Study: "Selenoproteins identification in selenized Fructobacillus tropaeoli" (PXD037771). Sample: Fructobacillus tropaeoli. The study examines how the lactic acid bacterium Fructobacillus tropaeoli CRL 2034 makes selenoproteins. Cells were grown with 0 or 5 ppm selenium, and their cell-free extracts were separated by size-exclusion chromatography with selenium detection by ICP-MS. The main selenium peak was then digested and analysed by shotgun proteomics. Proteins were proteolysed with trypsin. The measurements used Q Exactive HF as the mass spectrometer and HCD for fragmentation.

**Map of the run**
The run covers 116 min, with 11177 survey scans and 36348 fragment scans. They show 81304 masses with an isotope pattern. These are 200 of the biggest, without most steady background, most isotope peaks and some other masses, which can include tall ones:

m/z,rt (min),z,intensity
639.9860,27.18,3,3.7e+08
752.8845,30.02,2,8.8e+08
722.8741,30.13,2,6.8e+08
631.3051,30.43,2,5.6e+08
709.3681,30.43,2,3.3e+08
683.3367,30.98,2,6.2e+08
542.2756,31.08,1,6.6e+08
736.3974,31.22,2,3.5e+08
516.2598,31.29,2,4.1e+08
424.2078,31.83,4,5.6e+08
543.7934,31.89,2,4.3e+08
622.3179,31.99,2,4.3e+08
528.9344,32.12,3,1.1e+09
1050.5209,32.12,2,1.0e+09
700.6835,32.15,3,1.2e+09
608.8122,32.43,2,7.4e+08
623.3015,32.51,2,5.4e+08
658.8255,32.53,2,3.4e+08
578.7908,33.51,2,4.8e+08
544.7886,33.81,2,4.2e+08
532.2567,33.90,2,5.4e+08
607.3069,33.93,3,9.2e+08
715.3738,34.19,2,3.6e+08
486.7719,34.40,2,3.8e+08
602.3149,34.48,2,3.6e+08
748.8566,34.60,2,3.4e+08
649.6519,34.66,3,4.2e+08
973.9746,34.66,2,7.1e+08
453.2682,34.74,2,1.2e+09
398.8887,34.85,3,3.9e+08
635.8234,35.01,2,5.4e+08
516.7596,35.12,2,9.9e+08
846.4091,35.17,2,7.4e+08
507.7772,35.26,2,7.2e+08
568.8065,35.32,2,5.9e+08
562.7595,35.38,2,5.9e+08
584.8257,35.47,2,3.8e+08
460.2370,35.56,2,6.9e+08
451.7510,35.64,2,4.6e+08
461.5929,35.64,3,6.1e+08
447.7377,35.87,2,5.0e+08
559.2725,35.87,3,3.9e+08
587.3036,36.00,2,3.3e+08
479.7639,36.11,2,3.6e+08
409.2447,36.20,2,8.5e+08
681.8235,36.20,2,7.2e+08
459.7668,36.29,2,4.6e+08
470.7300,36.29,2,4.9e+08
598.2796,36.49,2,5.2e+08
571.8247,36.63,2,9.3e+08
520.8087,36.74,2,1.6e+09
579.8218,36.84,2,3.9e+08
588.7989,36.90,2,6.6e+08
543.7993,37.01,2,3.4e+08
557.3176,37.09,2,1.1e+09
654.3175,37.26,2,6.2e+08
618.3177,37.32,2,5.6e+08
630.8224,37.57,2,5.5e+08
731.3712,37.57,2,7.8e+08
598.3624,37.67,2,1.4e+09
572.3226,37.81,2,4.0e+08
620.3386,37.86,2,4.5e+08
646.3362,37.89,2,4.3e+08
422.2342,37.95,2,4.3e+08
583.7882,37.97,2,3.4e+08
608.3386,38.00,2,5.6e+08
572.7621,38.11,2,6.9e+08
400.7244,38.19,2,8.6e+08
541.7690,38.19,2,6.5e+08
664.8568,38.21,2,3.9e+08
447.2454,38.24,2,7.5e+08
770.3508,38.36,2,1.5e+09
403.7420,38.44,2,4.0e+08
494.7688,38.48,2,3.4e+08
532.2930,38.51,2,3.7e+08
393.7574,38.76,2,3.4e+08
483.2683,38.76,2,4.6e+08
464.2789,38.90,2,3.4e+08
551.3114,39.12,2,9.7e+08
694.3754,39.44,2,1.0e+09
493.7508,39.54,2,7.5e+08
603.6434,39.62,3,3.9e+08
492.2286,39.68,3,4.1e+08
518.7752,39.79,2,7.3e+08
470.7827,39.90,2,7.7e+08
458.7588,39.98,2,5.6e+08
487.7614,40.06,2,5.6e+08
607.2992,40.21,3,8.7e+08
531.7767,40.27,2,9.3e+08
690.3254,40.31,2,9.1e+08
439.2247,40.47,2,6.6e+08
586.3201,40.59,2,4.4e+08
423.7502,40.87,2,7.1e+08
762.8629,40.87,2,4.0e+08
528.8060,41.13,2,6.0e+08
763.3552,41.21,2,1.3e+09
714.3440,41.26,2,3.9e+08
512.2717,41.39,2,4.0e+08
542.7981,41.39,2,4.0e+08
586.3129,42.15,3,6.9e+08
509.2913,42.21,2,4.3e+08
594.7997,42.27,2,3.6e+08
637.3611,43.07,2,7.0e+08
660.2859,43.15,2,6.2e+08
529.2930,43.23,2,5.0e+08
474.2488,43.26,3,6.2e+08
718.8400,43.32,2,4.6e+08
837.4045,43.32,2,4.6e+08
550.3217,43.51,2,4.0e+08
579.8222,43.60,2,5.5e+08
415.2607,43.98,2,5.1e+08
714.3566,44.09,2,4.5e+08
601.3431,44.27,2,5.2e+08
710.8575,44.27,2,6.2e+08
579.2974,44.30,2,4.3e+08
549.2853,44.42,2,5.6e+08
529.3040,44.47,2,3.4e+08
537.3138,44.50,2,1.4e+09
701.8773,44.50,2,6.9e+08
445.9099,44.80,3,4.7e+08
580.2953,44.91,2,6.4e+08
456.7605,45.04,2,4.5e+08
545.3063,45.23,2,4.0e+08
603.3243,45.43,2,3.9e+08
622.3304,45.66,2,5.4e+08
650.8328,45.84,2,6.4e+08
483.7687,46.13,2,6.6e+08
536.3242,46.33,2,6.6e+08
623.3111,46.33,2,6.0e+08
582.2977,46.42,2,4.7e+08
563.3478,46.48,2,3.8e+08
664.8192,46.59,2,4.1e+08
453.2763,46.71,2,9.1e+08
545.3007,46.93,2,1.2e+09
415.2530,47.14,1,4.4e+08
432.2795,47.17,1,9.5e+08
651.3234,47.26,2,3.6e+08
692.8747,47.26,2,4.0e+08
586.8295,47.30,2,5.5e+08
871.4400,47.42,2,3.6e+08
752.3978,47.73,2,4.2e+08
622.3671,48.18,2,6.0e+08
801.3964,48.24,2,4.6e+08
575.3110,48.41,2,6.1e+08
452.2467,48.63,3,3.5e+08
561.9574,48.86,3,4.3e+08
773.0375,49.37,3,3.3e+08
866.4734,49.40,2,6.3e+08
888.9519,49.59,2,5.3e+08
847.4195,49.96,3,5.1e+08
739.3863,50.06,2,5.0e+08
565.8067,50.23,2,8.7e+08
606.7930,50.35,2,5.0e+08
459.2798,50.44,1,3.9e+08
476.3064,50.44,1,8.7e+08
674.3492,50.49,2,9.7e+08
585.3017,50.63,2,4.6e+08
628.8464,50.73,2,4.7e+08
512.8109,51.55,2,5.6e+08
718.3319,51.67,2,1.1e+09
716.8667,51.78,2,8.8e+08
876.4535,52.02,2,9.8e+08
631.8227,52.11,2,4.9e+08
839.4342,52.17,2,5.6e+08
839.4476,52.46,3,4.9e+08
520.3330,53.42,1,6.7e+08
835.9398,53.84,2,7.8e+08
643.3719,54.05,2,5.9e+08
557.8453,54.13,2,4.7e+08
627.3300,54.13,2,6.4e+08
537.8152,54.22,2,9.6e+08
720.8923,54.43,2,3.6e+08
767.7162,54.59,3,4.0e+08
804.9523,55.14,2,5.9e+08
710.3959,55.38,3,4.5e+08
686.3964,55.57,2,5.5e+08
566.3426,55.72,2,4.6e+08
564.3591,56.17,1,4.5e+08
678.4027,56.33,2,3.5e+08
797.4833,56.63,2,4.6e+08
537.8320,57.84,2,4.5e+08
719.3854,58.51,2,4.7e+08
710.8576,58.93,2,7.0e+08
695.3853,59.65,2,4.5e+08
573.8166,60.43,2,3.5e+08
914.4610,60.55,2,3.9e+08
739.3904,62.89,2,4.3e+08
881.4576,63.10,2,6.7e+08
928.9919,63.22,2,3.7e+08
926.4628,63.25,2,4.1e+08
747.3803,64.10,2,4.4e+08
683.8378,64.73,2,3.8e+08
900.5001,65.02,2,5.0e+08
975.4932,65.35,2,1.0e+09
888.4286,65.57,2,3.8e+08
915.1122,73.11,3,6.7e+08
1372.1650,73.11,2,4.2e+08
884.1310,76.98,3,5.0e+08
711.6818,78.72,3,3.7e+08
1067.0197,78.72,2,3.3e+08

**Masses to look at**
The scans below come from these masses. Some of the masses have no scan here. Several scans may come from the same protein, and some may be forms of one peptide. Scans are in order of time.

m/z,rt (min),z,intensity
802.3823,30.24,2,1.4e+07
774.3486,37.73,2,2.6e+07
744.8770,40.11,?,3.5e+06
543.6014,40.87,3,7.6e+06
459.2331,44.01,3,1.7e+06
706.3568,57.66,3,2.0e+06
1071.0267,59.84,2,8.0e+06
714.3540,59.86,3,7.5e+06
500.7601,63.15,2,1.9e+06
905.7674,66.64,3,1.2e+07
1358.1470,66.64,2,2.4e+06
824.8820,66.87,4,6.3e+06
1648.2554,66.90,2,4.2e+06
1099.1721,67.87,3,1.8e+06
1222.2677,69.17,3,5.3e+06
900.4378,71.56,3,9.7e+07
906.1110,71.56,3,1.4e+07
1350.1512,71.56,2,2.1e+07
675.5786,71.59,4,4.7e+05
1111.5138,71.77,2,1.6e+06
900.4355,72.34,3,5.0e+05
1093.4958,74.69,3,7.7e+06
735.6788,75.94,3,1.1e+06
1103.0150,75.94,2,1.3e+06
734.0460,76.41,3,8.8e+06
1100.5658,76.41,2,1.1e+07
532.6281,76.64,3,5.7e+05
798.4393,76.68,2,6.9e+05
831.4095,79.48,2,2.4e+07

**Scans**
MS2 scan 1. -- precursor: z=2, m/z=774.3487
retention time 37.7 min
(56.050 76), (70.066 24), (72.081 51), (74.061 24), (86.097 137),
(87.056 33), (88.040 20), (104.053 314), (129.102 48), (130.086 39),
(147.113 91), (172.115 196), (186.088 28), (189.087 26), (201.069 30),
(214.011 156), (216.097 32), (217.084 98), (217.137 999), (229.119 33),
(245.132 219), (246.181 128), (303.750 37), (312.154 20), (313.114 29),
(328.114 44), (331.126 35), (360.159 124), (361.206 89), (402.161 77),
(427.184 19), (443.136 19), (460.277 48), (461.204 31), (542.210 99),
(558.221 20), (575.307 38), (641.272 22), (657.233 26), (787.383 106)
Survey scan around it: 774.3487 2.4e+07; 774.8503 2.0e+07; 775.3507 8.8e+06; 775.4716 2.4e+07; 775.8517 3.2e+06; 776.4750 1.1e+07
Best hit: MIDTNADPDDVDVK
Estimated probability: 99%
Runners-up: none
From: Small ribosomal subunit protein uS2 (rpsB, A0A3F3H1K1)
What each peak is:
(56.050 76) "unknown", (70.066 24) "imm P", (72.081 51) "imm V", (74.061 24) "imm T", (86.097 137) "imm L/I",
(87.056 33) "imm N", (88.040 20) "imm D", (104.053 314) "imm M", (129.102 48) "y1-H2O", (130.086 39) "y1-NH3",
(147.113 91) "y1", (172.115 196) "unknown", (186.088 28) "NA internal", (189.087 26) "DT-CO internal", (201.069 30) "unknown",
(214.011 156) "unknown", (216.097 32) "TN internal", (217.084 98) "DT internal", (217.137 999) "a2", (229.119 33) "ID internal",
(245.132 219) "b2", (246.181 128) "y2", (303.750 37) "unknown", (312.154 20) "unknown", (313.114 29) "DTN-H2O internal",
(328.114 44) "DPD internal", (331.126 35) "DTN internal", (360.159 124) "b3", (361.206 89) "y3", (402.161 77) "DTNA internal",
(427.184 19) "PDDV internal", (443.136 19) "unknown", (460.277 48) "y4", (461.204 31) "b4", (542.210 99) "PDDVD internal",
(558.221 20) "b5-NH3", (575.307 38) "y5", (641.272 22) "unknown", (657.233 26) "unknown", (787.383 106) "y7"

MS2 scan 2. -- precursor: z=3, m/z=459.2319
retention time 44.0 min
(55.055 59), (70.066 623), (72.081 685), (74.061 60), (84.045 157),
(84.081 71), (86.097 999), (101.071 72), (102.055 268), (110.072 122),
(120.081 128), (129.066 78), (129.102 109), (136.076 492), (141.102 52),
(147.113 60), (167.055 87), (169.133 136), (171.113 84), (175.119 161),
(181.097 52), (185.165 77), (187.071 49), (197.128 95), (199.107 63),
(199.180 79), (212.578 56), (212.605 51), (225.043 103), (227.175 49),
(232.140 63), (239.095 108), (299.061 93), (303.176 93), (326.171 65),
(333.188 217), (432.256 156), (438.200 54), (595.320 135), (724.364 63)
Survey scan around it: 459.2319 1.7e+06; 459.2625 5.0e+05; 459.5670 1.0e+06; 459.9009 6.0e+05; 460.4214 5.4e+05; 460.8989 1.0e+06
Best hit: AGEPTPVEYVTGR
Estimated probability: 99%
Runners-up: none
From: PpGpp synthetase catalytic domain (RelA/SpoT-type nucleotidyltranferase) (YjbM) (FTRO_0030250, A0A3F3GYI2)
What each peak is:
(55.055 59) "unknown", (70.066 623) "imm P", (72.081 685) "imm V", (74.061 60) "imm T", (84.045 157) "imm E-H2O",
(84.081 71) "unknown", (86.097 999) "unknown", (101.071 72) "a2", (102.055 268) "imm E", (110.072 122) "unknown",
(120.081 128) "unknown", (129.066 78) "b2", (129.102 109) "unknown", (136.076 492) "imm Y", (141.102 52) "unknown",
(147.113 60) "unknown", (167.055 87) "unknown", (169.133 136) "PV-CO internal", (171.113 84) "PT-CO internal", (175.119 161) "y1",
(181.097 52) "PT-H2O internal", (185.165 77) "unknown", (187.071 49) "GE internal", (197.128 95) "PV internal", (199.107 63) "PT internal",
(199.180 79) "unknown", (212.578 56) "unknown", (212.605 51) "unknown", (225.043 103) "unknown", (227.175 49) "unknown",
(232.140 63) "y2", (239.095 108) "unknown", (299.061 93) "unknown", (303.176 93) "unknown", (326.171 65) "PVE internal",
(333.188 217) "y3", (432.256 156) "y4", (438.200 54) "b5-H2O", (595.320 135) "y5", (724.364 63) "y6"

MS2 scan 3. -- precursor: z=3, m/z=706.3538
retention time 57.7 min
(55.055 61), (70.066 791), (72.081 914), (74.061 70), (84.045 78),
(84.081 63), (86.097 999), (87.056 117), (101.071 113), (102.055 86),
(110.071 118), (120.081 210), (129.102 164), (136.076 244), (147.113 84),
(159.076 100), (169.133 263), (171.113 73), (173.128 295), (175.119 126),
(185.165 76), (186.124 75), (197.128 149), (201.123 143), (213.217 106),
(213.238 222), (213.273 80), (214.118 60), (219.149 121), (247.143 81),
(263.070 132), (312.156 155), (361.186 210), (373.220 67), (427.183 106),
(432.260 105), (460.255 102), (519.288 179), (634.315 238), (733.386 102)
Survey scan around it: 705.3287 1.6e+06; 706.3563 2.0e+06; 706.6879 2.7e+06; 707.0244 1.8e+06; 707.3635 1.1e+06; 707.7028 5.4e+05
Best hit: unidentified

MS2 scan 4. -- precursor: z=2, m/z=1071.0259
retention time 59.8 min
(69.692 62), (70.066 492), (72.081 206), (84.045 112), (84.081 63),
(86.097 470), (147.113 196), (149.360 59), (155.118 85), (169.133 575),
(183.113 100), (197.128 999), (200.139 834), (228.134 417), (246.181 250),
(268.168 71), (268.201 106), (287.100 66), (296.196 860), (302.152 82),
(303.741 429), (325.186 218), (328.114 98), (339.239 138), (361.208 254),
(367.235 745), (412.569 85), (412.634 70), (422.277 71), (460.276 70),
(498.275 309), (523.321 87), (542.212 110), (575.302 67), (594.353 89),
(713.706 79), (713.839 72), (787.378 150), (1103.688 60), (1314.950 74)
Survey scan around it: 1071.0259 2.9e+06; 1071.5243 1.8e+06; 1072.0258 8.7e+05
Against scan 1, the neutral mass is about 593.35 Da heavier. Recurring here: that scan's y1, y2, y3, y4, y5 and y7.
Best hit: NIPVVAMIDTNADPDDVDVK
Estimated probability: 99%
Runners-up: none
From: Small ribosomal subunit protein uS2 (rpsB, A0A3F3H1K1)
What each peak is:
(69.692 62) "unknown", (70.066 492) "imm P", (72.081 206) "imm V", (84.045 112) "unknown", (84.081 63) "imm K-NH3",
(86.097 470) "imm L/I", (147.113 196) "y1", (149.360 59) "unknown", (155.118 85) "unknown", (169.133 575) "PV-CO internal",
(183.113 100) "unknown", (197.128 999) "PV internal", (200.139 834) "a2", (228.134 417) "b2", (246.181 250) "y2",
(268.168 71) "unknown", (268.201 106) "unknown", (287.100 66) "unknown", (296.196 860) "PVV internal", (302.152 82) "VAM internal",
(303.741 429) "unknown", (325.186 218) "b3", (328.114 98) "DPD internal", (339.239 138) "unknown", (361.208 254) "y3",
(367.235 745) "PVVA internal", (412.569 85) "unknown", (412.634 70) "unknown", (422.277 71) "unknown", (460.276 70) "y4",
(498.275 309) "PVVAM internal", (523.321 87) "b5", (542.212 110) "PDDVD internal", (575.302 67) "y5", (594.353 89) "unknown",
(713.706 79) "unknown", (713.839 72) "unknown", (787.378 150) "y7", (1103.688 60) "unknown", (1314.950 74) "unknown"

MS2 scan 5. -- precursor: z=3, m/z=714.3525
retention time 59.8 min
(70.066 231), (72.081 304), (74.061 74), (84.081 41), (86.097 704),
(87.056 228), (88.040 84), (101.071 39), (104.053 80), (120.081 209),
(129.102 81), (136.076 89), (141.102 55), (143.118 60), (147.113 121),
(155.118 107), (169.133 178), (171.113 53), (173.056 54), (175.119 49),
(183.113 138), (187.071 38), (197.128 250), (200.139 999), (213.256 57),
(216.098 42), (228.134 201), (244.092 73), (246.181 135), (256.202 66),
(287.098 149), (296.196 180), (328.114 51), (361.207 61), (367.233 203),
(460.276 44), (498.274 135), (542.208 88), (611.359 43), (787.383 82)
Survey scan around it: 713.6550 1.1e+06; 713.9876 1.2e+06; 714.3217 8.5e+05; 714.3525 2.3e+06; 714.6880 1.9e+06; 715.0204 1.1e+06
Same neutral mass as scan 4, at another charge and at about the same time. The peaks in common include that scan's b2, y1, y2, y3, y4 and y7.
Best hit: NIPVVAMIDTNADPDDVDVK
Estimated probability: 90%
Runners-up: none
From: Small ribosomal subunit protein uS2 (rpsB, A0A3F3H1K1)
What each peak is:
(70.066 231) "imm P", (72.081 304) "imm V", (74.061 74) "y1(2+)", (84.081 41) "imm K-NH3", (86.097 704) "imm L/I",
(87.056 228) "a1", (88.040 84) "imm D", (101.071 39) "unknown", (104.053 80) "imm M", (120.081 209) "unknown",
(129.102 81) "y1-H2O", (136.076 89) "unknown", (141.102 55) "unknown", (143.118 60) "VA-CO internal", (147.113 121) "y1",
(155.118 107) "unknown", (169.133 178) "PV-CO internal", (171.113 53) "VA internal", (173.056 54) "unknown", (175.119 49) "unknown",
(183.113 138) "unknown", (187.071 38) "AD internal", (197.128 250) "PV internal", (200.139 999) "a2", (213.256 57) "unknown",
(216.098 42) "TN internal", (228.134 201) "b2", (244.092 73) "unknown", (246.181 135) "y2", (256.202 66) "unknown",
(287.098 149) "unknown", (296.196 180) "PVV internal", (328.114 51) "DPD internal", (361.207 61) "y3", (367.233 203) "PVVA internal",
(460.276 44) "y4", (498.274 135) "PVVAM internal", (542.208 88) "PDDVD internal", (611.359 43) "PVVAMI internal", (787.383 82) "y7"

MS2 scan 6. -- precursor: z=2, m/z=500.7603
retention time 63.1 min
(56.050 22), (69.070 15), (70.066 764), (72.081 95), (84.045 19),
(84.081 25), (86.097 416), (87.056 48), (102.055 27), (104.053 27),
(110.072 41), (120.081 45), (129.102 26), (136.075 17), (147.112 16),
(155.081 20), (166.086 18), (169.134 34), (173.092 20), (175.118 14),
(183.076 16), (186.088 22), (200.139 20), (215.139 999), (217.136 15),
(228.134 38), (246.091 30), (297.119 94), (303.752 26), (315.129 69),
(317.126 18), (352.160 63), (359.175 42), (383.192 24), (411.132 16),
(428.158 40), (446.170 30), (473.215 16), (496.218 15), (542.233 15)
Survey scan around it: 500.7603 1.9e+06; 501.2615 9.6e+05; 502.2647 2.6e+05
Best hit: unknown

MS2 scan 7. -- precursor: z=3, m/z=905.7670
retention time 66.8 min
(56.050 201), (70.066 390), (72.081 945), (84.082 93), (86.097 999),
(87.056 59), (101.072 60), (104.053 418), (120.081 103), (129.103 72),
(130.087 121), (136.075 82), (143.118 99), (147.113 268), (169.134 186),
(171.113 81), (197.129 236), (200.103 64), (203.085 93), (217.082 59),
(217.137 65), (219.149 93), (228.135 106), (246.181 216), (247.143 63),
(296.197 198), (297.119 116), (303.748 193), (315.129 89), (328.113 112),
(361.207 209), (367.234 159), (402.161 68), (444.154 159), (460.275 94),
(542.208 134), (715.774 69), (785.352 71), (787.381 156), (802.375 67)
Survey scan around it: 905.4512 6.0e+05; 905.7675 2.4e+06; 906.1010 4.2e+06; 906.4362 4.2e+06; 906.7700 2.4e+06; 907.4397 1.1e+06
Against scan 4, the neutral mass is about 574.24 Da heavier. Recurring here: scan 4's y1, y2, y3, y4 and y7. Moved by the same mass: scan 4's b2 to 802.375 (b7 here).
Best hit: EANM(ox)LNIPVVAMIDTNADPDDVDVK
Estimated probability: 90%
Runners-up: none
From: Small ribosomal subunit protein uS2 (rpsB, A0A3F3H1K1)
What each peak is:
(56.050 201) "unknown", (70.066 390) "imm P", (72.081 945) "imm V", (84.082 93) "imm K-NH3", (86.097 999) "imm L/I",
(87.056 59) "imm N", (101.072 60) "unknown", (104.053 418) "imm M", (120.081 103) "unknown", (129.103 72) "y1-H2O",
(130.087 121) "y1-NH3", (136.075 82) "unknown", (143.118 99) "VA-CO internal", (147.113 268) "y1", (169.134 186) "PV-CO internal",
(171.113 81) "VA internal", (197.129 236) "PV internal", (200.103 64) "unknown", (203.085 93) "AM internal", (217.082 59) "DT internal",
(217.137 65) "unknown", (219.149 93) "unknown", (228.135 106) "LN internal", (246.181 216) "y2", (247.143 63) "unknown",
(296.197 198) "PVV internal", (297.119 116) "b3-H2O", (303.748 193) "unknown", (315.129 89) "b3", (328.113 112) "DPD internal",
(361.207 209) "y3", (367.234 159) "PVVA internal", (402.161 68) "DTNA internal", (444.154 159) "b4-H2O", (460.275 94) "y4",
(542.208 134) "PDDVD internal", (715.774 69) "unknown", (785.352 71) "b7-NH3", (787.381 156) "y7", (802.375 67) "b7"

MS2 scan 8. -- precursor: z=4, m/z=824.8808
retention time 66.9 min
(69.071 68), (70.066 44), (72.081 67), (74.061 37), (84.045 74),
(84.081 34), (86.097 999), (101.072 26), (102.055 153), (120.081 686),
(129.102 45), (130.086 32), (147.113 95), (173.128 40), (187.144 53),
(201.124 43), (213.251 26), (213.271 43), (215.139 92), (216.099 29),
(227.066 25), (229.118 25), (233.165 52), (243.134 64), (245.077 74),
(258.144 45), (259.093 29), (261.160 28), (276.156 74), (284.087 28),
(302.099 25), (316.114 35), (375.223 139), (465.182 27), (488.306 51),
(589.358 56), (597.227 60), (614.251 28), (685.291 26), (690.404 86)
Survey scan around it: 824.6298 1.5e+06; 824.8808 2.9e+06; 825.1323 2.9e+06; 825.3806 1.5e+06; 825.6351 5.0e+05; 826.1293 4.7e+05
Best hit: QGQDNAAEDAFIEGDENTESIEEITTIVEK isolated at M+1
Estimated probability: 90%
Runners-up: none
From: Small ribosomal subunit protein uS2 (rpsB, A0A3F3H1K1)
What each peak is:
(69.071 68) "unknown", (70.066 44) "unknown", (72.081 67) "imm V", (74.061 37) "y1(2+)", (84.045 74) "imm E-H2O",
(84.081 34) "imm K-NH3", (86.097 999) "imm L/I", (101.072 26) "a1", (102.055 153) "imm E", (120.081 686) "imm F",
(129.102 45) "y1-H2O", (130.086 32) "y1-NH3", (147.113 95) "y1", (173.128 40) "SI-CO internal", (187.144 53) "IT-CO internal",
(201.124 43) "SI internal", (213.251 26) "unknown", (213.271 43) "unknown", (215.139 92) "IT internal", (216.099 29) "NT internal",
(227.066 25) "ED-H2O internal", (229.118 25) "VE internal", (233.165 52) "FI-CO internal", (243.134 64) "IE internal", (245.077 74) "ED internal",
(258.144 45) "y2-H2O", (259.093 29) "EE internal", (261.160 28) "FI internal", (276.156 74) "y2", (284.087 28) "EGD-H2O internal",
(302.099 25) "EGD internal", (316.114 35) "AED internal", (375.223 139) "y3", (465.182 27) "unknown", (488.306 51) "y4",
(589.358 56) "y5", (597.227 60) "b6-NH3", (614.251 28) "b6", (685.291 26) "b7", (690.404 86) "y6"

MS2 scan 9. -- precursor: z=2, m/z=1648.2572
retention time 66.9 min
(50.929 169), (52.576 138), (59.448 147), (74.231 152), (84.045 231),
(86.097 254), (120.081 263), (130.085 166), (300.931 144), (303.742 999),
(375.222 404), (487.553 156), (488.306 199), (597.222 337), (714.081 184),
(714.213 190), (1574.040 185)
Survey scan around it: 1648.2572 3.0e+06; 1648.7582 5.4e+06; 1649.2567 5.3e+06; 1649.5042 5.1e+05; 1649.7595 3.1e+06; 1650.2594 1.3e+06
Best hit: QGQDNAAEDAFIEGDENTESIEEITTIVEK
Estimated probability: 60%
Runners-up: none
From: Small ribosomal subunit protein uS2 (rpsB, A0A3F3H1K1), if the peptide is right
What each peak is:
(50.929 169) "unknown", (52.576 138) "unknown", (59.448 147) "unknown", (74.231 152) "unknown", (84.045 231) "imm E-H2O",
(86.097 254) "imm L/I", (120.081 263) "imm F", (130.085 166) "y1-NH3", (300.931 144) "unknown", (303.742 999) "unknown",
(375.222 404) "y3", (487.553 156) "unknown", (488.306 199) "y4", (597.222 337) "b6-NH3", (714.081 184) "unknown",
(714.213 190) "unknown", (1574.040 185) "unknown"

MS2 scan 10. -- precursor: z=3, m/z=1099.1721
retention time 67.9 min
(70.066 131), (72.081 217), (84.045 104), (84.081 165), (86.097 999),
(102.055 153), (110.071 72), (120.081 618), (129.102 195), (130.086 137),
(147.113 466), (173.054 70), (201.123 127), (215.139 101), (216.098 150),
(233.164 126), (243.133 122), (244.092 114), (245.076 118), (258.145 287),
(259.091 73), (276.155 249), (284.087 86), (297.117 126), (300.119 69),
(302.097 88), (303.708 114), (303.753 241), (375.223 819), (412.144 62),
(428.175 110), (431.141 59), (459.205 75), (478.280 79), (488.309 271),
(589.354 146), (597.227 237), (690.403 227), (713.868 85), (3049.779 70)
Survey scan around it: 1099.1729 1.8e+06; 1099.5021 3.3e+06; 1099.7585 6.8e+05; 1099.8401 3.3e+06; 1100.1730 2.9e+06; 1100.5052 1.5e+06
Best hit: QGQDNAAEDAFIEGDENTESIEEITTIVEK
Estimated probability: 60%
Runners-up: none
From: Small ribosomal subunit protein uS2 (rpsB, A0A3F3H1K1), if the peptide is right
What each peak is:
(70.066 131) "unknown", (72.081 217) "imm V", (84.045 104) "imm E-H2O", (84.081 165) "imm K-NH3", (86.097 999) "imm L/I",
(102.055 153) "imm E", (110.071 72) "unknown", (120.081 618) "imm F", (129.102 195) "y1-H2O", (130.086 137) "y1-NH3",
(147.113 466) "y1", (173.054 70) "GD internal", (201.123 127) "SI internal", (215.139 101) "IT internal", (216.098 150) "NT internal",
(233.164 126) "unknown", (243.133 122) "IE internal", (244.092 114) "QD internal", (245.076 118) "ED internal", (258.145 287) "y2-H2O",
(259.091 73) "EE internal", (276.155 249) "y2", (284.087 86) "EGD-H2O internal", (297.117 126) "b3-NH3", (300.119 69) "unknown",
(302.097 88) "EGD internal", (303.708 114) "unknown", (303.753 241) "unknown", (375.223 819) "y3", (412.144 62) "b4-NH3",
(428.175 110) "unknown", (431.141 59) "EGDE internal", (459.205 75) "ESIE internal", (478.280 79) "unknown", (488.309 271) "y4",
(589.354 146) "y5", (597.227 237) "b6-NH3", (690.403 227) "y6", (713.868 85) "unknown", (3049.779 70) "unknown"

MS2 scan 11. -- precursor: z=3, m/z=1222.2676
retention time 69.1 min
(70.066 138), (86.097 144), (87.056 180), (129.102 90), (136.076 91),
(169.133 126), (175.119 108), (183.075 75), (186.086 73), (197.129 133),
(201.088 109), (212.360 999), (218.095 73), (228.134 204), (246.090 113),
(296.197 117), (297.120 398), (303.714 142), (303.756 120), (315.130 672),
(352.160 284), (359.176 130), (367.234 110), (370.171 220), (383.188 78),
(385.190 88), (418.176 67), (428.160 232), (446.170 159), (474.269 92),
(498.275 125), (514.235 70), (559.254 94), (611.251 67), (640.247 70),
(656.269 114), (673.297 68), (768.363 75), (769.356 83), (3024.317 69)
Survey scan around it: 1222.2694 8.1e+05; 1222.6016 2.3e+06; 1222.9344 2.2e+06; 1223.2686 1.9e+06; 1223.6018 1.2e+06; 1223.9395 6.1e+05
Best hit: EANMLNIPVVAMIDTNADPDDVDVKIPANDDAIR
Estimated probability: 60%
Runners-up: none
From: Small ribosomal subunit protein uS2 (rpsB, A0A3F3H1K1), if the peptide is right
What each peak is:
(70.066 138) "imm P", (86.097 144) "imm L/I", (87.056 180) "imm N", (129.102 90) "unknown", (136.076 91) "unknown",
(169.133 126) "PV-CO internal", (175.119 108) "y1", (183.075 75) "b2-H2O", (186.086 73) "AN internal", (197.129 133) "PV internal",
(201.088 109) "b2", (212.360 999) "unknown", (218.095 73) "NM-CO internal", (228.134 204) "LN internal", (246.090 113) "NM internal",
(296.197 117) "PVV internal", (297.120 398) "b3-H2O", (303.714 142) "unknown", (303.756 120) "unknown", (315.130 672) "b3",
(352.160 284) "unknown", (359.176 130) "NML internal", (367.234 110) "PVVA internal", (370.171 220) "unknown", (383.188 78) "unknown",
(385.190 88) "unknown", (418.176 67) "a4", (428.160 232) "b4-H2O", (446.170 159) "b4", (474.269 92) "y4",
(498.275 125) "PVVAM internal", (514.235 70) "unknown", (559.254 94) "b5", (611.251 67) "unknown", (640.247 70) "unknown",
(656.269 114) "b6-NH3", (673.297 68) "b6", (768.363 75) "unknown", (769.356 83) "b7-NH3", (3024.317 69) "unknown"

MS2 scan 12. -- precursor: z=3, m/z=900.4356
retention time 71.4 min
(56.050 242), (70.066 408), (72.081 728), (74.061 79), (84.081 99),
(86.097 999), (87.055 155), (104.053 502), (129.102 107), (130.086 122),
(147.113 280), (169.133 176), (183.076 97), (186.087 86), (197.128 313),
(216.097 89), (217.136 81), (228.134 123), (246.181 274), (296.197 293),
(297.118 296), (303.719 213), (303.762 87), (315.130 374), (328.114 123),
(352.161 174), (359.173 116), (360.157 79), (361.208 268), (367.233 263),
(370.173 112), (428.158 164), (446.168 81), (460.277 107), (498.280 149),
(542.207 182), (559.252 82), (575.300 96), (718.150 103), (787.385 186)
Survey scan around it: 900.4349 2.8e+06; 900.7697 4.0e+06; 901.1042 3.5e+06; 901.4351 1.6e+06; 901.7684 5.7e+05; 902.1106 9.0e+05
Relative to scan 7, this peptide measures about 15.99 Da lighter. Recurring here: that scan's b3, y1, y2, y3, y4 and y7.
Best hit: EANMLNIPVVAMIDTNADPDDVDVK
Estimated probability: 90%
Runners-up: none
From: Small ribosomal subunit protein uS2 (rpsB, A0A3F3H1K1)
What each peak is:
(56.050 242) "unknown", (70.066 408) "imm P", (72.081 728) "imm V", (74.061 79) "y1(2+)", (84.081 99) "imm K-NH3",
(86.097 999) "imm L/I", (87.055 155) "imm N", (104.053 502) "imm M", (129.102 107) "y1-H2O", (130.086 122) "y1-NH3",
(147.113 280) "y1", (169.133 176) "PV-CO internal", (183.076 97) "b2-H2O", (186.087 86) "AN internal", (197.128 313) "PV internal",
(216.097 89) "TN internal", (217.136 81) "unknown", (228.134 123) "LN internal", (246.181 274) "y2", (296.197 293) "PVV internal",
(297.118 296) "b3-H2O", (303.719 213) "unknown", (303.762 87) "unknown", (315.130 374) "b3", (328.114 123) "DPD internal",
(352.161 174) "unknown", (359.173 116) "NML internal", (360.157 79) "MID internal", (361.208 268) "y3", (367.233 263) "PVVA internal",
(370.173 112) "unknown", (428.158 164) "b4-H2O", (446.168 81) "b4", (460.277 107) "y4", (498.280 149) "unknown",
(542.207 182) "PDDVD internal", (559.252 82) "b5", (575.300 96) "y5", (718.150 103) "unknown", (787.385 186) "y7"

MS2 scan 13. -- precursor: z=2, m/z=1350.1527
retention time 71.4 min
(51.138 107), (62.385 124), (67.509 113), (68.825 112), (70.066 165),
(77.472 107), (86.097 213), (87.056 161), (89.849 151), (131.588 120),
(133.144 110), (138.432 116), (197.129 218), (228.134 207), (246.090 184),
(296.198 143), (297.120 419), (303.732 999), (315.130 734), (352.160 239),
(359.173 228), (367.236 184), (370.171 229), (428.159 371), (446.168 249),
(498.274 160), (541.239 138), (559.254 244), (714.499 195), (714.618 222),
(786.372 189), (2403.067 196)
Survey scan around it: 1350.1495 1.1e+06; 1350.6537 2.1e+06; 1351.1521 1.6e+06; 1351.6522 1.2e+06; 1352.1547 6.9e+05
The same neutral mass as scan 12, in a different charge state and at about the same time. Recurring here: that scan's b3, b4 and b5.
Best hit: EANMLNIPVVAMIDTNADPDDVDVK
Estimated probability: 60%
Runners-up: none
From: Small ribosomal subunit protein uS2 (rpsB, A0A3F3H1K1), if the peptide is right
What each peak is:
(51.138 107) "unknown", (62.385 124) "unknown", (67.509 113) "unknown", (68.825 112) "unknown", (70.066 165) "imm P",
(77.472 107) "unknown", (86.097 213) "imm L/I", (87.056 161) "imm N", (89.849 151) "unknown", (131.588 120) "unknown",
(133.144 110) "unknown", (138.432 116) "unknown", (197.129 218) "unknown", (228.134 207) "unknown", (246.090 184) "unknown",
(296.198 143) "PVV internal", (297.120 419) "b3-H2O", (303.732 999) "unknown", (315.130 734) "b3", (352.160 239) "unknown",
(359.173 228) "NML internal", (367.236 184) "PVVA internal", (370.171 229) "unknown", (428.159 371) "b4-H2O", (446.168 249) "b4",
(498.274 160) "PVVAM internal", (541.239 138) "b5-H2O", (559.254 244) "b5", (714.499 195) "unknown", (714.618 222) "unknown",
(786.372 189) "b7", (2403.067 196) "unknown"

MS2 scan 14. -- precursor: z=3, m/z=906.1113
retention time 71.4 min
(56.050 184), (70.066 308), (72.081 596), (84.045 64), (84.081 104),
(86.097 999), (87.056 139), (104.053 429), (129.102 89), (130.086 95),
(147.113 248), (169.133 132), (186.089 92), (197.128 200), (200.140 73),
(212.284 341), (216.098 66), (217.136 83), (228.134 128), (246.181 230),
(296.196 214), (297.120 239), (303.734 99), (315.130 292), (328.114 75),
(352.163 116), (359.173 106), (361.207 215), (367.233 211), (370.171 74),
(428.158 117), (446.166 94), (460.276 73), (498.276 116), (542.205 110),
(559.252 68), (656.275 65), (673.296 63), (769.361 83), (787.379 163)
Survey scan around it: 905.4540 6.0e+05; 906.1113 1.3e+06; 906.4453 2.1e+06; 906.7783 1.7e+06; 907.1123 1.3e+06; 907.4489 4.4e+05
Best hit: EANMLNIPVVAM(ox)IDTNADPDDVDVK isolated at M+1
Estimated probability: 85%
Runners-up: none
From: Small ribosomal subunit protein uS2 (rpsB, A0A3F3H1K1)
What each peak is:
(56.050 184) "unknown", (70.066 308) "imm P", (72.081 596) "imm V", (84.045 64) "imm E-H2O", (84.081 104) "imm K-NH3",
(86.097 999) "imm L/I", (87.056 139) "imm N", (104.053 429) "imm M", (129.102 89) "y1-H2O", (130.086 95) "y1-NH3",
(147.113 248) "y1", (169.133 132) "PV-CO internal", (186.089 92) "AN internal", (197.128 200) "PV internal", (200.140 73) "LN-CO internal",
(212.284 341) "unknown", (216.098 66) "TN internal", (217.136 83) "unknown", (228.134 128) "LN internal", (246.181 230) "y2",
(296.196 214) "PVV internal", (297.120 239) "b3-H2O", (303.734 99) "unknown", (315.130 292) "b3", (328.114 75) "DPD internal",
(352.163 116) "unknown", (359.173 106) "NML internal", (361.207 215) "y3", (367.233 211) "PVVA internal", (370.171 74) "unknown",
(428.158 117) "b4-H2O", (446.166 94) "b4", (460.276 73) "y4", (498.276 116) "unknown", (542.205 110) "PDDVD internal",
(559.252 68) "b5", (656.275 65) "b6-NH3", (673.296 63) "b6", (769.361 83) "b7-NH3", (787.379 163) "y7"

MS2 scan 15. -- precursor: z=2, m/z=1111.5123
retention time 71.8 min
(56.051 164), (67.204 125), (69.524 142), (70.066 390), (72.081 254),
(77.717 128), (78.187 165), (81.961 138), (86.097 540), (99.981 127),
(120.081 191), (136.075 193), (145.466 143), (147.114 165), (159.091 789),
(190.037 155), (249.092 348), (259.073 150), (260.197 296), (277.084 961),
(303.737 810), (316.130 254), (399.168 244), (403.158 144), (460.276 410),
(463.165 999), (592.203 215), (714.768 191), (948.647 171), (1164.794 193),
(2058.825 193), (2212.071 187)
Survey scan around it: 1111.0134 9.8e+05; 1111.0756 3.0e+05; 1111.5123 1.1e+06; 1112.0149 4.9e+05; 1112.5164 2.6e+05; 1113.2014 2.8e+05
Best hit: M(ox)EWESFFEPYTQAVAELK isolated at M+1
Estimated probability: 85%
Runners-up: none
From: PpGpp synthetase catalytic domain (RelA/SpoT-type nucleotidyltranferase) (YjbM) (FTRO_0030250, A0A3F3GYI2)
What each peak is:
(56.051 164) "unknown", (67.204 125) "unknown", (69.524 142) "unknown", (70.066 390) "imm P", (72.081 254) "imm V",
(77.717 128) "unknown", (78.187 165) "unknown", (81.961 138) "unknown", (86.097 540) "imm L/I", (99.981 127) "unknown",
(120.081 191) "imm F", (136.075 193) "imm Y", (145.466 143) "unknown", (147.114 165) "y1", (159.091 789) "imm W",
(190.037 155) "unknown", (249.092 348) "a2", (259.073 150) "b2-H2O", (260.197 296) "y2", (277.084 961) "b2",
(303.737 810) "unknown", (316.130 254) "EW internal", (399.168 244) "b3-CH4SO", (403.158 144) "WES internal", (460.276 410) "y4",
(463.165 999) "b3", (592.203 215) "b4", (714.768 191) "unknown", (948.647 171) "unknown", (1164.794 193) "unknown",
(2058.825 193) "unknown", (2212.071 187) "unknown"

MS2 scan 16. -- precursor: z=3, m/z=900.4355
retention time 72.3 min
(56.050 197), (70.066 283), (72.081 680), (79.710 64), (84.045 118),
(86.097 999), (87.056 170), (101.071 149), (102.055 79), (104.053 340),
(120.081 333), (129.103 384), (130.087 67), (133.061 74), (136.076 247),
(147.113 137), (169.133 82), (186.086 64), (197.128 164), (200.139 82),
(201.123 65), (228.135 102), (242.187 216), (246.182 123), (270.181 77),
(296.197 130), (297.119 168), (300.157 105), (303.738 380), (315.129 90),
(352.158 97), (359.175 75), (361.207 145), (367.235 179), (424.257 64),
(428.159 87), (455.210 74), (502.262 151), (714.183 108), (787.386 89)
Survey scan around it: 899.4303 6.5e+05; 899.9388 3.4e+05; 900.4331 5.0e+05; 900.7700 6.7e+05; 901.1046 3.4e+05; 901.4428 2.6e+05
The same precursor as scan 12. Shared peaks include scan 12's b3, y1, y2, y3 and y7.
Best hit: EANMLNIPVVAMIDTNADPDDVDVK
Estimated probability: 60%
Runners-up: none
From: Small ribosomal subunit protein uS2 (rpsB, A0A3F3H1K1), if the peptide is right
What each peak is:
(56.050 197) "unknown", (70.066 283) "imm P", (72.081 680) "imm V", (79.710 64) "unknown", (84.045 118) "imm E-H2O",
(86.097 999) "imm L/I", (87.056 170) "imm N", (101.071 149) "unknown", (102.055 79) "a1", (104.053 340) "imm M",
(120.081 333) "unknown", (129.103 384) "y1-H2O", (130.087 67) "y1-NH3", (133.061 74) "unknown", (136.076 247) "unknown",
(147.113 137) "y1", (169.133 82) "PV-CO internal", (186.086 64) "AN internal", (197.128 164) "PV internal", (200.139 82) "LN-CO internal",
(201.123 65) "unknown", (228.135 102) "LN internal", (242.187 216) "unknown", (246.182 123) "y2", (270.181 77) "VVA internal",
(296.197 130) "PVV internal", (297.119 168) "b3-H2O", (300.157 105) "unknown", (303.738 380) "unknown", (315.129 90) "b3",
(352.158 97) "unknown", (359.175 75) "NML internal", (361.207 145) "y3", (367.235 179) "PVVA internal", (424.257 64) "NIPV internal",
(428.159 87) "b4-H2O", (455.210 74) "unknown", (502.262 151) "unknown", (714.183 108) "unknown", (787.386 89) "y7"

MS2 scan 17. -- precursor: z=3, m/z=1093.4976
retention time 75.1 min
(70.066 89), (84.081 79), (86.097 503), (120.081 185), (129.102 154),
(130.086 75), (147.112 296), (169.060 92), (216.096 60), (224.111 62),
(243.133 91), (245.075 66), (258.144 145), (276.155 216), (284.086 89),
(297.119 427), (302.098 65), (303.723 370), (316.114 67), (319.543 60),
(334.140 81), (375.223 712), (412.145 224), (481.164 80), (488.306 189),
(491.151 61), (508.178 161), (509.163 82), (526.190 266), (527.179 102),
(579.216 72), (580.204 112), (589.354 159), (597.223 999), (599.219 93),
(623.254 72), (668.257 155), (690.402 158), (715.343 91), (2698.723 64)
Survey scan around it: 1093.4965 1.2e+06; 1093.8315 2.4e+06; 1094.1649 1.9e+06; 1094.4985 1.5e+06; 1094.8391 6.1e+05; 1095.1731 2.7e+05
Best hit: (pyro)-QGQDNAAEDAFIEGDENTESIEEITTIVEK
Estimated probability: 90%
Runners-up: none
From: Small ribosomal subunit protein uS2 (rpsB, A0A3F3H1K1)
What each peak is:
(70.066 89) "unknown", (84.081 79) "imm K-NH3", (86.097 503) "imm L/I", (120.081 185) "imm F", (129.102 154) "y1-H2O",
(130.086 75) "y1-NH3", (147.112 296) "y1", (169.060 92) "b2", (216.096 60) "NT internal", (224.111 62) "unknown",
(243.133 91) "IE internal", (245.075 66) "ED internal", (258.144 145) "y2-H2O", (276.155 216) "y2", (284.086 89) "EGD-H2O internal",
(297.119 427) "b3", (302.098 65) "EGD internal", (303.723 370) "unknown", (316.114 67) "AED internal", (319.543 60) "unknown",
(334.140 81) "DAF internal", (375.223 712) "y3", (412.145 224) "b4", (481.164 80) "unknown", (488.306 189) "y4",
(491.151 61) "unknown", (508.178 161) "b5-H2O", (509.163 82) "b5-NH3", (526.190 266) "b5", (527.179 102) "unknown",
(579.216 72) "b6-H2O", (580.204 112) "b6-NH3", (589.354 159) "y5", (597.223 999) "b6", (599.219 93) "unknown",
(623.254 72) "unknown", (668.257 155) "b7", (690.402 158) "y6", (715.343 91) "unknown", (2698.723 64) "unknown"

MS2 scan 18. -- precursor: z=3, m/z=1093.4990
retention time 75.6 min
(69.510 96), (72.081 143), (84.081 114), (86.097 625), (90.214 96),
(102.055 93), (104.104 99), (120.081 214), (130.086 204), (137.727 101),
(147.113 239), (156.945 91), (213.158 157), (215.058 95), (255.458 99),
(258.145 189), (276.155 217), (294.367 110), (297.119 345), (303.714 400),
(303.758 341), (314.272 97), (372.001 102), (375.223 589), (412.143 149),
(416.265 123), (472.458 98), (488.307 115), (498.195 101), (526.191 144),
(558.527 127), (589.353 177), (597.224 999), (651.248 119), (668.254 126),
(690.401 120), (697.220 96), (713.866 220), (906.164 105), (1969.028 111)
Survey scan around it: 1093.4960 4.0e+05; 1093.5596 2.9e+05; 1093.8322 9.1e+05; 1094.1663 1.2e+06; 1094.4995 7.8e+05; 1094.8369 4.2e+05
Same precursor as scan 17 and at about the same time. Recurring here: that scan's b6, b7, y1, y2, y3, y4, y5 and y6.
Best hit: (pyro)-QGQDNAAEDAFIEGDENTESIEEITTIVEK
Estimated probability: 90%
Runners-up: none
From: Small ribosomal subunit protein uS2 (rpsB, A0A3F3H1K1)
What each peak is:
(69.510 96) "unknown", (72.081 143) "imm V", (84.081 114) "imm K-NH3", (86.097 625) "imm L/I", (90.214 96) "unknown",
(102.055 93) "imm E", (104.104 99) "unknown", (120.081 214) "imm F", (130.086 204) "y1-NH3", (137.727 101) "unknown",
(147.113 239) "y1", (156.945 91) "unknown", (213.158 157) "IV internal", (215.058 95) "unknown", (255.458 99) "unknown",
(258.145 189) "y2-H2O", (276.155 217) "y2", (294.367 110) "unknown", (297.119 345) "b3", (303.714 400) "unknown",
(303.758 341) "unknown", (314.272 97) "unknown", (372.001 102) "unknown", (375.223 589) "y3", (412.143 149) "b4",
(416.265 123) "unknown", (472.458 98) "unknown", (488.307 115) "y4", (498.195 101) "a5", (526.191 144) "b5",
(558.527 127) "unknown", (589.353 177) "y5", (597.224 999) "b6", (651.248 119) "unknown", (668.254 126) "b7",
(690.401 120) "y6", (697.220 96) "unknown", (713.866 220) "unknown", (906.164 105) "unknown", (1969.028 111) "unknown"

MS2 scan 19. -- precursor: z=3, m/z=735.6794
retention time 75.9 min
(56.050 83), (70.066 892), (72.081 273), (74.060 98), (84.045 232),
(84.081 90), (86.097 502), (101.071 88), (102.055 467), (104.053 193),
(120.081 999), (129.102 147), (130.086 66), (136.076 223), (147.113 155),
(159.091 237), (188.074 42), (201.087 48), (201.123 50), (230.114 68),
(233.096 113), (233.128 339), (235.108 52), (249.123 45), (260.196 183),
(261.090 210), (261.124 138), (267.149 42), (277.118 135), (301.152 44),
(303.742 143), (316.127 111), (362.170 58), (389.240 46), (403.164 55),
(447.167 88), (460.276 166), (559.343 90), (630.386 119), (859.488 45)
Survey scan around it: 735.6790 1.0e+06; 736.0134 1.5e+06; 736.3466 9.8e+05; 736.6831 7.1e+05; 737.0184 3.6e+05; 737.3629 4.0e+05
Best hit: MEWESFFEPYTQAVAELK
Estimated probability: 99%
Runners-up: none
From: PpGpp synthetase catalytic domain (RelA/SpoT-type nucleotidyltranferase) (YjbM) (FTRO_0030250, A0A3F3GYI2)
What each peak is:
(56.050 83) "unknown", (70.066 892) "imm P", (72.081 273) "imm V", (74.060 98) "y1(2+)", (84.045 232) "imm E-H2O",
(84.081 90) "imm K-NH3", (86.097 502) "imm L/I", (101.071 88) "imm Q", (102.055 467) "imm E", (104.053 193) "imm M",
(120.081 999) "imm F", (129.102 147) "y1-H2O", (130.086 66) "y1-NH3", (136.076 223) "imm Y", (147.113 155) "y1",
(159.091 237) "imm W", (188.074 42) "unknown", (201.087 48) "AE internal", (201.123 50) "unknown", (230.114 68) "TQ internal",
(233.096 113) "a2", (233.128 339) "PY-CO internal", (235.108 52) "SF internal", (249.123 45) "FE-CO internal", (260.196 183) "y2",
(261.090 210) "b2", (261.124 138) "PY internal", (267.149 42) "unknown", (277.118 135) "FE internal", (301.152 44) "TQA internal",
(303.742 143) "unknown", (316.127 111) "EW internal", (362.170 58) "PYT internal", (389.240 46) "y3", (403.164 55) "WES internal",
(447.167 88) "b3", (460.276 166) "y4", (559.343 90) "y5", (630.386 119) "y6", (859.488 45) "y8"

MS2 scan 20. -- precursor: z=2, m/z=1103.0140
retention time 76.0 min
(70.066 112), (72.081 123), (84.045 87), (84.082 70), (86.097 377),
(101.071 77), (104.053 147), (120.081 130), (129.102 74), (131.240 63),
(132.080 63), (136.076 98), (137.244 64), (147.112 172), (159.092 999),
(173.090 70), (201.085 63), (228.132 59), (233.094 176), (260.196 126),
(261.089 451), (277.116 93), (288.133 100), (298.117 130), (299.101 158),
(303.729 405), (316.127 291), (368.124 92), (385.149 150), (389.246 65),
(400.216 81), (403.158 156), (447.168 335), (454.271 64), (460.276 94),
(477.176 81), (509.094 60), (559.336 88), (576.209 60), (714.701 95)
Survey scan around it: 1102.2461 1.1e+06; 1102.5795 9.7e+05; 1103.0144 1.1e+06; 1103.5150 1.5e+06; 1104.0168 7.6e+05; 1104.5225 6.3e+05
Same neutral mass as scan 19, at another charge and at about the same time. The peaks in common include scan 19's b2, b3, y1, y2 and y4.
Best hit: MEWESFFEPYTQAVAELK
Estimated probability: 90%
Runners-up: none
From: PpGpp synthetase catalytic domain (RelA/SpoT-type nucleotidyltranferase) (YjbM) (FTRO_0030250, A0A3F3GYI2)
What each peak is:
(70.066 112) "imm P", (72.081 123) "imm V", (84.045 87) "imm E-H2O", (84.082 70) "imm K-NH3", (86.097 377) "imm L/I",
(101.071 77) "imm Q", (104.053 147) "imm M", (120.081 130) "imm F", (129.102 74) "y1-H2O", (131.240 63) "unknown",
(132.080 63) "unknown", (136.076 98) "imm Y", (137.244 64) "unknown", (147.112 172) "y1", (159.092 999) "imm W",
(173.090 70) "AE-CO internal", (201.085 63) "AE internal", (228.132 59) "unknown", (233.094 176) "a2", (260.196 126) "y2",
(261.089 451) "b2", (277.116 93) "FE internal", (288.133 100) "EW-CO internal", (298.117 130) "EW-H2O internal", (299.101 158) "unknown",
(303.729 405) "unknown", (316.127 291) "EW internal", (368.124 92) "unknown", (385.149 150) "WES-H2O internal", (389.246 65) "unknown",
(400.216 81) "TQAV internal", (403.158 156) "WES internal", (447.168 335) "b3", (454.271 64) "unknown", (460.276 94) "y4",
(477.176 81) "unknown", (509.094 60) "unknown", (559.336 88) "unknown", (576.209 60) "b4", (714.701 95) "unknown"

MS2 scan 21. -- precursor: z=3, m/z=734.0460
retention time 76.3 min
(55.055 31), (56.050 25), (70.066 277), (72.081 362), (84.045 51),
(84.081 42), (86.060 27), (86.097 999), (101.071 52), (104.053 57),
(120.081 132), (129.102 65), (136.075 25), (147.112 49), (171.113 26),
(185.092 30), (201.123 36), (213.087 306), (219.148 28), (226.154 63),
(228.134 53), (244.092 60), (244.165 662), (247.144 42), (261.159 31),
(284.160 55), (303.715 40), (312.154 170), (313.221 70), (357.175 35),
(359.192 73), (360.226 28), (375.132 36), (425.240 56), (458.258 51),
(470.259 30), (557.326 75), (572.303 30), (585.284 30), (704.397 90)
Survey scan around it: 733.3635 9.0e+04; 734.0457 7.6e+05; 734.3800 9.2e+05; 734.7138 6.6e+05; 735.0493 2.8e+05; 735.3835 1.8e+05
Best hit: LGGIEDMQDLPDVLFVVDPK
Estimated probability: 99%
Runners-up: none
From: Small ribosomal subunit protein uS2 (rpsB, A0A3F3H1K1)
What each peak is:
(55.055 31) "unknown", (56.050 25) "unknown", (70.066 277) "imm P", (72.081 362) "imm V", (84.045 51) "imm E-H2O",
(84.081 42) "imm K-NH3", (86.060 27) "unknown", (86.097 999) "imm L/I", (101.071 52) "imm Q", (104.053 57) "imm M",
(120.081 132) "imm F", (129.102 65) "y1-H2O", (136.075 25) "unknown", (147.112 49) "y1", (171.113 26) "b2",
(185.092 30) "PD-CO internal", (201.123 36) "unknown", (213.087 306) "PD internal", (219.148 28) "FV-CO internal", (226.154 63) "y2-H2O",
(228.134 53) "b3", (244.092 60) "QD internal", (244.165 662) "y2", (247.144 42) "FV internal", (261.159 31) "LF internal",
(284.160 55) "unknown", (303.715 40) "unknown", (312.154 170) "PDV internal", (313.221 70) "unknown", (357.175 35) "QDL internal",
(359.192 73) "y3", (360.226 28) "VLF internal", (375.132 36) "DMQ internal", (425.240 56) "LPDV internal", (458.258 51) "y4",
(470.259 30) "b5", (557.326 75) "y5", (572.303 30) "PDVLF internal", (585.284 30) "b6", (704.397 90) "y6"

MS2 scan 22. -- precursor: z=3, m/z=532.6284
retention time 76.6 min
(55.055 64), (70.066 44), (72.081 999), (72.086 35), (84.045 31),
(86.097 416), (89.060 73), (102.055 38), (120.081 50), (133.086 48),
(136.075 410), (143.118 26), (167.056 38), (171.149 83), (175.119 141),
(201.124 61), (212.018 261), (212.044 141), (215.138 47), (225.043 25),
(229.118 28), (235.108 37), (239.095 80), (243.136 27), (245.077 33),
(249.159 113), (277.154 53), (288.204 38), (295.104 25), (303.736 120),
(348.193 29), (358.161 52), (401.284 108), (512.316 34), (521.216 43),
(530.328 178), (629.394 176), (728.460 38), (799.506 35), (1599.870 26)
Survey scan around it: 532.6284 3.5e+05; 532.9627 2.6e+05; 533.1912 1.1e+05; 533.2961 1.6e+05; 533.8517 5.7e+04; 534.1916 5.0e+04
Best hit: YIEDIYAVVELLR
Estimated probability: 99%
Runners-up: none
From: PpGpp synthetase catalytic domain (RelA/SpoT-type nucleotidyltranferase) (YjbM) (FTRO_0030250, A0A3F3GYI2)
What each peak is:
(55.055 64) "unknown", (70.066 44) "unknown", (72.081 999) "imm V", (72.086 35) "unknown", (84.045 31) "imm E-H2O",
(86.097 416) "imm L/I", (89.060 73) "unknown", (102.055 38) "imm E", (120.081 50) "unknown", (133.086 48) "unknown",
(136.075 410) "imm Y", (143.118 26) "unknown", (167.056 38) "unknown", (171.149 83) "unknown", (175.119 141) "y1",
(201.124 61) "DI-CO internal", (212.018 261) "unknown", (212.044 141) "unknown", (215.138 47) "unknown", (225.043 25) "unknown",
(229.118 28) "DI internal", (235.108 37) "YA internal", (239.095 80) "unknown", (243.136 27) "unknown", (245.077 33) "ED internal",
(249.159 113) "a2", (277.154 53) "b2", (288.204 38) "y2", (295.104 25) "unknown", (303.736 120) "unknown",
(348.193 29) "IYA internal", (358.161 52) "IED internal", (401.284 108) "y3", (512.316 34) "y4-H2O", (521.216 43) "b4",
(530.328 178) "y4", (629.394 176) "y5", (728.460 38) "y6", (799.506 35) "y7", (1599.870 26) "unknown"

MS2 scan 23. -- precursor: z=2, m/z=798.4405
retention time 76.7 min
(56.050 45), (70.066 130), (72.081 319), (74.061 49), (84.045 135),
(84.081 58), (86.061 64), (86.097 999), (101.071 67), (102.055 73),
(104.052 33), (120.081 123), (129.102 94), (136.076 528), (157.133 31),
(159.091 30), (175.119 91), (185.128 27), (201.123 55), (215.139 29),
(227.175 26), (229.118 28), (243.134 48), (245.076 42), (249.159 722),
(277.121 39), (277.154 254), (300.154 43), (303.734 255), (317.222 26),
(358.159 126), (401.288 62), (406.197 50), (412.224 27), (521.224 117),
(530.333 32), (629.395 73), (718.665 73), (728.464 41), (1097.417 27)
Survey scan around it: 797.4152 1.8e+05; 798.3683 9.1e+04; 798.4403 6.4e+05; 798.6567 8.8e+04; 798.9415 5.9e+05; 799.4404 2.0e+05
The same neutral mass as scan 22, at another charge and at about the same time. Recurring here: scan 22's b2, b4, y1, y3, y4, y5 and y6.
Best hit: YIEDIYAVVELLR
Estimated probability: 99%
Runners-up: none
From: PpGpp synthetase catalytic domain (RelA/SpoT-type nucleotidyltranferase) (YjbM) (FTRO_0030250, A0A3F3GYI2)
What each peak is:
(56.050 45) "unknown", (70.066 130) "unknown", (72.081 319) "imm V", (74.061 49) "unknown", (84.045 135) "imm E-H2O",
(84.081 58) "unknown", (86.061 64) "unknown", (86.097 999) "imm L/I", (101.071 67) "unknown", (102.055 73) "imm E",
(104.052 33) "unknown", (120.081 123) "unknown", (129.102 94) "unknown", (136.076 528) "imm Y", (157.133 31) "unknown",
(159.091 30) "unknown", (175.119 91) "y1", (185.128 27) "unknown", (201.123 55) "DI-CO internal", (215.139 29) "IE-CO internal",
(227.175 26) "LL internal", (229.118 28) "DI internal", (243.134 48) "IE internal", (245.076 42) "ED internal", (249.159 722) "a2",
(277.121 39) "unknown", (277.154 254) "b2", (300.154 43) "unknown", (303.734 255) "unknown", (317.222 26) "unknown",
(358.159 126) "IED internal", (401.288 62) "y3", (406.197 50) "b3", (412.224 27) "unknown", (521.224 117) "b4",
(530.333 32) "y4", (629.395 73) "y5", (718.665 73) "unknown", (728.464 41) "y6", (1097.417 27) "unknown"

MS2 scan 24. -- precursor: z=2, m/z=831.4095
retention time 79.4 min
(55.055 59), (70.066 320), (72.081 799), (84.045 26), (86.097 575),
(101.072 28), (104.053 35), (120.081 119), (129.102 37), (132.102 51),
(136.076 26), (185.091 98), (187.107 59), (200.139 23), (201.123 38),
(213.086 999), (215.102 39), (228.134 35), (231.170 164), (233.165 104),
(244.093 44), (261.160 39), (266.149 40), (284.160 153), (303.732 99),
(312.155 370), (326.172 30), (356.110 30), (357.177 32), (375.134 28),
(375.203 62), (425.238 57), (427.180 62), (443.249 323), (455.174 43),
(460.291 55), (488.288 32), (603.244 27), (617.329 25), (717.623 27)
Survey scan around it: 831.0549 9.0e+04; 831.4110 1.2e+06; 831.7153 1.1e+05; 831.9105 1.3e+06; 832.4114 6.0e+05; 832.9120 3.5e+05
Best hit: FLGGIEDMQDLPDVL
Estimated probability: 99%
Runners-up: none
From: Small ribosomal subunit protein uS2 (rpsB, A0A3F3H1K1)
What each peak is:
(55.055 59) "unknown", (70.066 320) "imm P", (72.081 799) "imm V", (84.045 26) "imm E-H2O", (86.097 575) "imm L/I",
(101.072 28) "imm Q", (104.053 35) "imm M", (120.081 119) "imm F", (129.102 37) "unknown", (132.102 51) "y1",
(136.076 26) "unknown", (185.091 98) "PD-CO internal", (187.107 59) "DV-CO internal", (200.139 23) "unknown", (201.123 38) "unknown",
(213.086 999) "PD internal", (215.102 39) "DV internal", (228.134 35) "LGG internal", (231.170 164) "y2", (233.165 104) "a2",
(244.093 44) "QD internal", (261.160 39) "b2", (266.149 40) "unknown", (284.160 153) "unknown", (303.732 99) "unknown",
(312.155 370) "PDV internal", (326.172 30) "DLP internal", (356.110 30) "unknown", (357.177 32) "QDL internal", (375.134 28) "DMQ internal",
(375.203 62) "b4", (425.238 57) "y4-H2O", (427.180 62) "unknown", (443.249 323) "y4", (455.174 43) "unknown",
(460.291 55) "a5", (488.288 32) "b5", (603.244 27) "unknown", (617.329 25) "b6", (717.623 27) "unknown"

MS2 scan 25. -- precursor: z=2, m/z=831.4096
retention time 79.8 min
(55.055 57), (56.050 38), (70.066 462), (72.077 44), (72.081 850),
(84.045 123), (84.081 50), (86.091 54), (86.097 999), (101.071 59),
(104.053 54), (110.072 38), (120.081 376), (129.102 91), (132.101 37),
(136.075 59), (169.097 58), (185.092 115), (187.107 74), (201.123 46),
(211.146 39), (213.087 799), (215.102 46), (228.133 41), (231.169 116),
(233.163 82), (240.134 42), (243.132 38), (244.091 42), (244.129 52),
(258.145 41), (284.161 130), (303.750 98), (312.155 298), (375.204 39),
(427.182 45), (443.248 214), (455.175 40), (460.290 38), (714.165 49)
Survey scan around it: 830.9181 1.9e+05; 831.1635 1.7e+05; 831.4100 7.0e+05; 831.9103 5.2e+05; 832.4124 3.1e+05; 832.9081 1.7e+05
Best hit: FLGGIEDMQDLPDVL
Estimated probability: 45%
Runners-up: none
From: Small ribosomal subunit protein uS2 (rpsB, A0A3F3H1K1), if the peptide is right
What each peak is:
(55.055 57) "unknown", (56.050 38) "unknown", (70.066 462) "imm P", (72.077 44) "unknown", (72.081 850) "imm V",
(84.045 123) "imm E-H2O", (84.081 50) "unknown", (86.091 54) "unknown", (86.097 999) "imm L/I", (101.071 59) "imm Q",
(104.053 54) "imm M", (110.072 38) "unknown", (120.081 376) "imm F", (129.102 91) "unknown", (132.101 37) "y1",
(136.075 59) "unknown", (169.097 58) "unknown", (185.092 115) "PD-CO internal", (187.107 74) "DV-CO internal", (201.123 46) "unknown",
(211.146 39) "LP internal", (213.087 799) "PD internal", (215.102 46) "DV internal", (228.133 41) "LGG internal", (231.169 116) "y2",
(233.163 82) "a2", (240.134 42) "unknown", (243.132 38) "IE internal", (244.091 42) "QD internal", (244.129 52) "unknown",
(258.145 41) "unknown", (284.161 130) "unknown", (303.750 98) "unknown", (312.155 298) "PDV internal", (375.204 39) "b4",
(427.182 45) "unknown", (443.248 214) "y4", (455.175 40) "unknown", (460.290 38) "unknown", (714.165 49) "unknown"

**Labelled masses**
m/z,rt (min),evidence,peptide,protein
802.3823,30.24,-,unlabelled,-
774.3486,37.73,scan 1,MIDTNADPDDVDVK,rpsB
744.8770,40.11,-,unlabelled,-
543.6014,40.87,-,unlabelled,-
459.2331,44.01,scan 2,AGEPTPVEYVTGR,PpGpp synthetase catalytic domain (RelA/SpoT-type nucleotidyltranferase) (YjbM) (A0A3F3GYI2)
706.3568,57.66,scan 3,unlabelled,-
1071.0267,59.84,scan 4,NIPVVAMIDTNADPDDVDVK,rpsB
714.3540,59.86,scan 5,NIPVVAMIDTNADPDDVDVK,rpsB
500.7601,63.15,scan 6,unlabelled,-
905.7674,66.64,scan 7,EANM(ox)LNIPVVAMIDTNADPDDVDVK,rpsB
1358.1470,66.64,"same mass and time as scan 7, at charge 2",EANM(ox)LNIPVVAMIDTNADPDDVDVK,rpsB
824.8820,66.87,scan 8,QGQDNAAEDAFIEGDENTESIEEITTIVEK isolated at M+1,rpsB
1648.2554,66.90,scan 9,QGQDNAAEDAFIEGDENTESIEEITTIVEK (uncertain),"rpsB, if the peptide is right"
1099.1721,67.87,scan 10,QGQDNAAEDAFIEGDENTESIEEITTIVEK (uncertain),"rpsB, if the peptide is right"
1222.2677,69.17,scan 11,EANMLNIPVVAMIDTNADPDDVDVKIPANDDAIR (uncertain),"rpsB, if the peptide is right"
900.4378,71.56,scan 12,EANMLNIPVVAMIDTNADPDDVDVK,rpsB
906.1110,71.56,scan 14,EANMLNIPVVAM(ox)IDTNADPDDVDVK isolated at M+1,rpsB
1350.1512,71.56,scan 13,EANMLNIPVVAMIDTNADPDDVDVK (uncertain),"rpsB, if the peptide is right"
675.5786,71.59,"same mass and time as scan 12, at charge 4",EANMLNIPVVAMIDTNADPDDVDVK,rpsB
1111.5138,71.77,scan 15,M(ox)EWESFFEPYTQAVAELK isolated at M+1,PpGpp synthetase catalytic domain (RelA/SpoT-type nucleotidyltranferase) (YjbM) (A0A3F3GYI2)
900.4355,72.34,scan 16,EANMLNIPVVAMIDTNADPDDVDVK (uncertain),"rpsB, if the peptide is right"
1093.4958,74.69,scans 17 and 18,(pyro)-QGQDNAAEDAFIEGDENTESIEEITTIVEK,rpsB
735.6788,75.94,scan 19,MEWESFFEPYTQAVAELK,PpGpp synthetase catalytic domain (RelA/SpoT-type nucleotidyltranferase) (YjbM) (A0A3F3GYI2)
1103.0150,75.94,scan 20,MEWESFFEPYTQAVAELK,PpGpp synthetase catalytic domain (RelA/SpoT-type nucleotidyltranferase) (YjbM) (A0A3F3GYI2)
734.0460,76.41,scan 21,LGGIEDMQDLPDVLFVVDPK,rpsB
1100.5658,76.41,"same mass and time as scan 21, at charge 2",LGGIEDMQDLPDVLFVVDPK,rpsB
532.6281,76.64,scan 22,YIEDIYAVVELLR,PpGpp synthetase catalytic domain (RelA/SpoT-type nucleotidyltranferase) (YjbM) (A0A3F3GYI2)
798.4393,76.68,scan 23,YIEDIYAVVELLR,PpGpp synthetase catalytic domain (RelA/SpoT-type nucleotidyltranferase) (YjbM) (A0A3F3GYI2)
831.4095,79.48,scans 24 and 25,FLGGIEDMQDLPDVL,rpsB

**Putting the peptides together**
- Scans 1, 4, 5, 7, 8, 12, 14, 17, 18, 21 and 24: 6 peptides of Small ribosomal subunit protein uS2 (rpsB, A0A3F3H1K1). These scans cover residues 147-167, 175-199 and 226-255 of its 257 residues. Scans 9, 10, 11, 13, 16 and 25 may belong here too.
- Scans 2, 15, 19, 20, 22 and 23: 3 peptides of PpGpp synthetase catalytic domain (RelA/SpoT-type nucleotidyltranferase) (YjbM) (FTRO_0030250, A0A3F3GYI2). These scans cover residues 1-18, 31-43 and 80-92 of its 191 residues.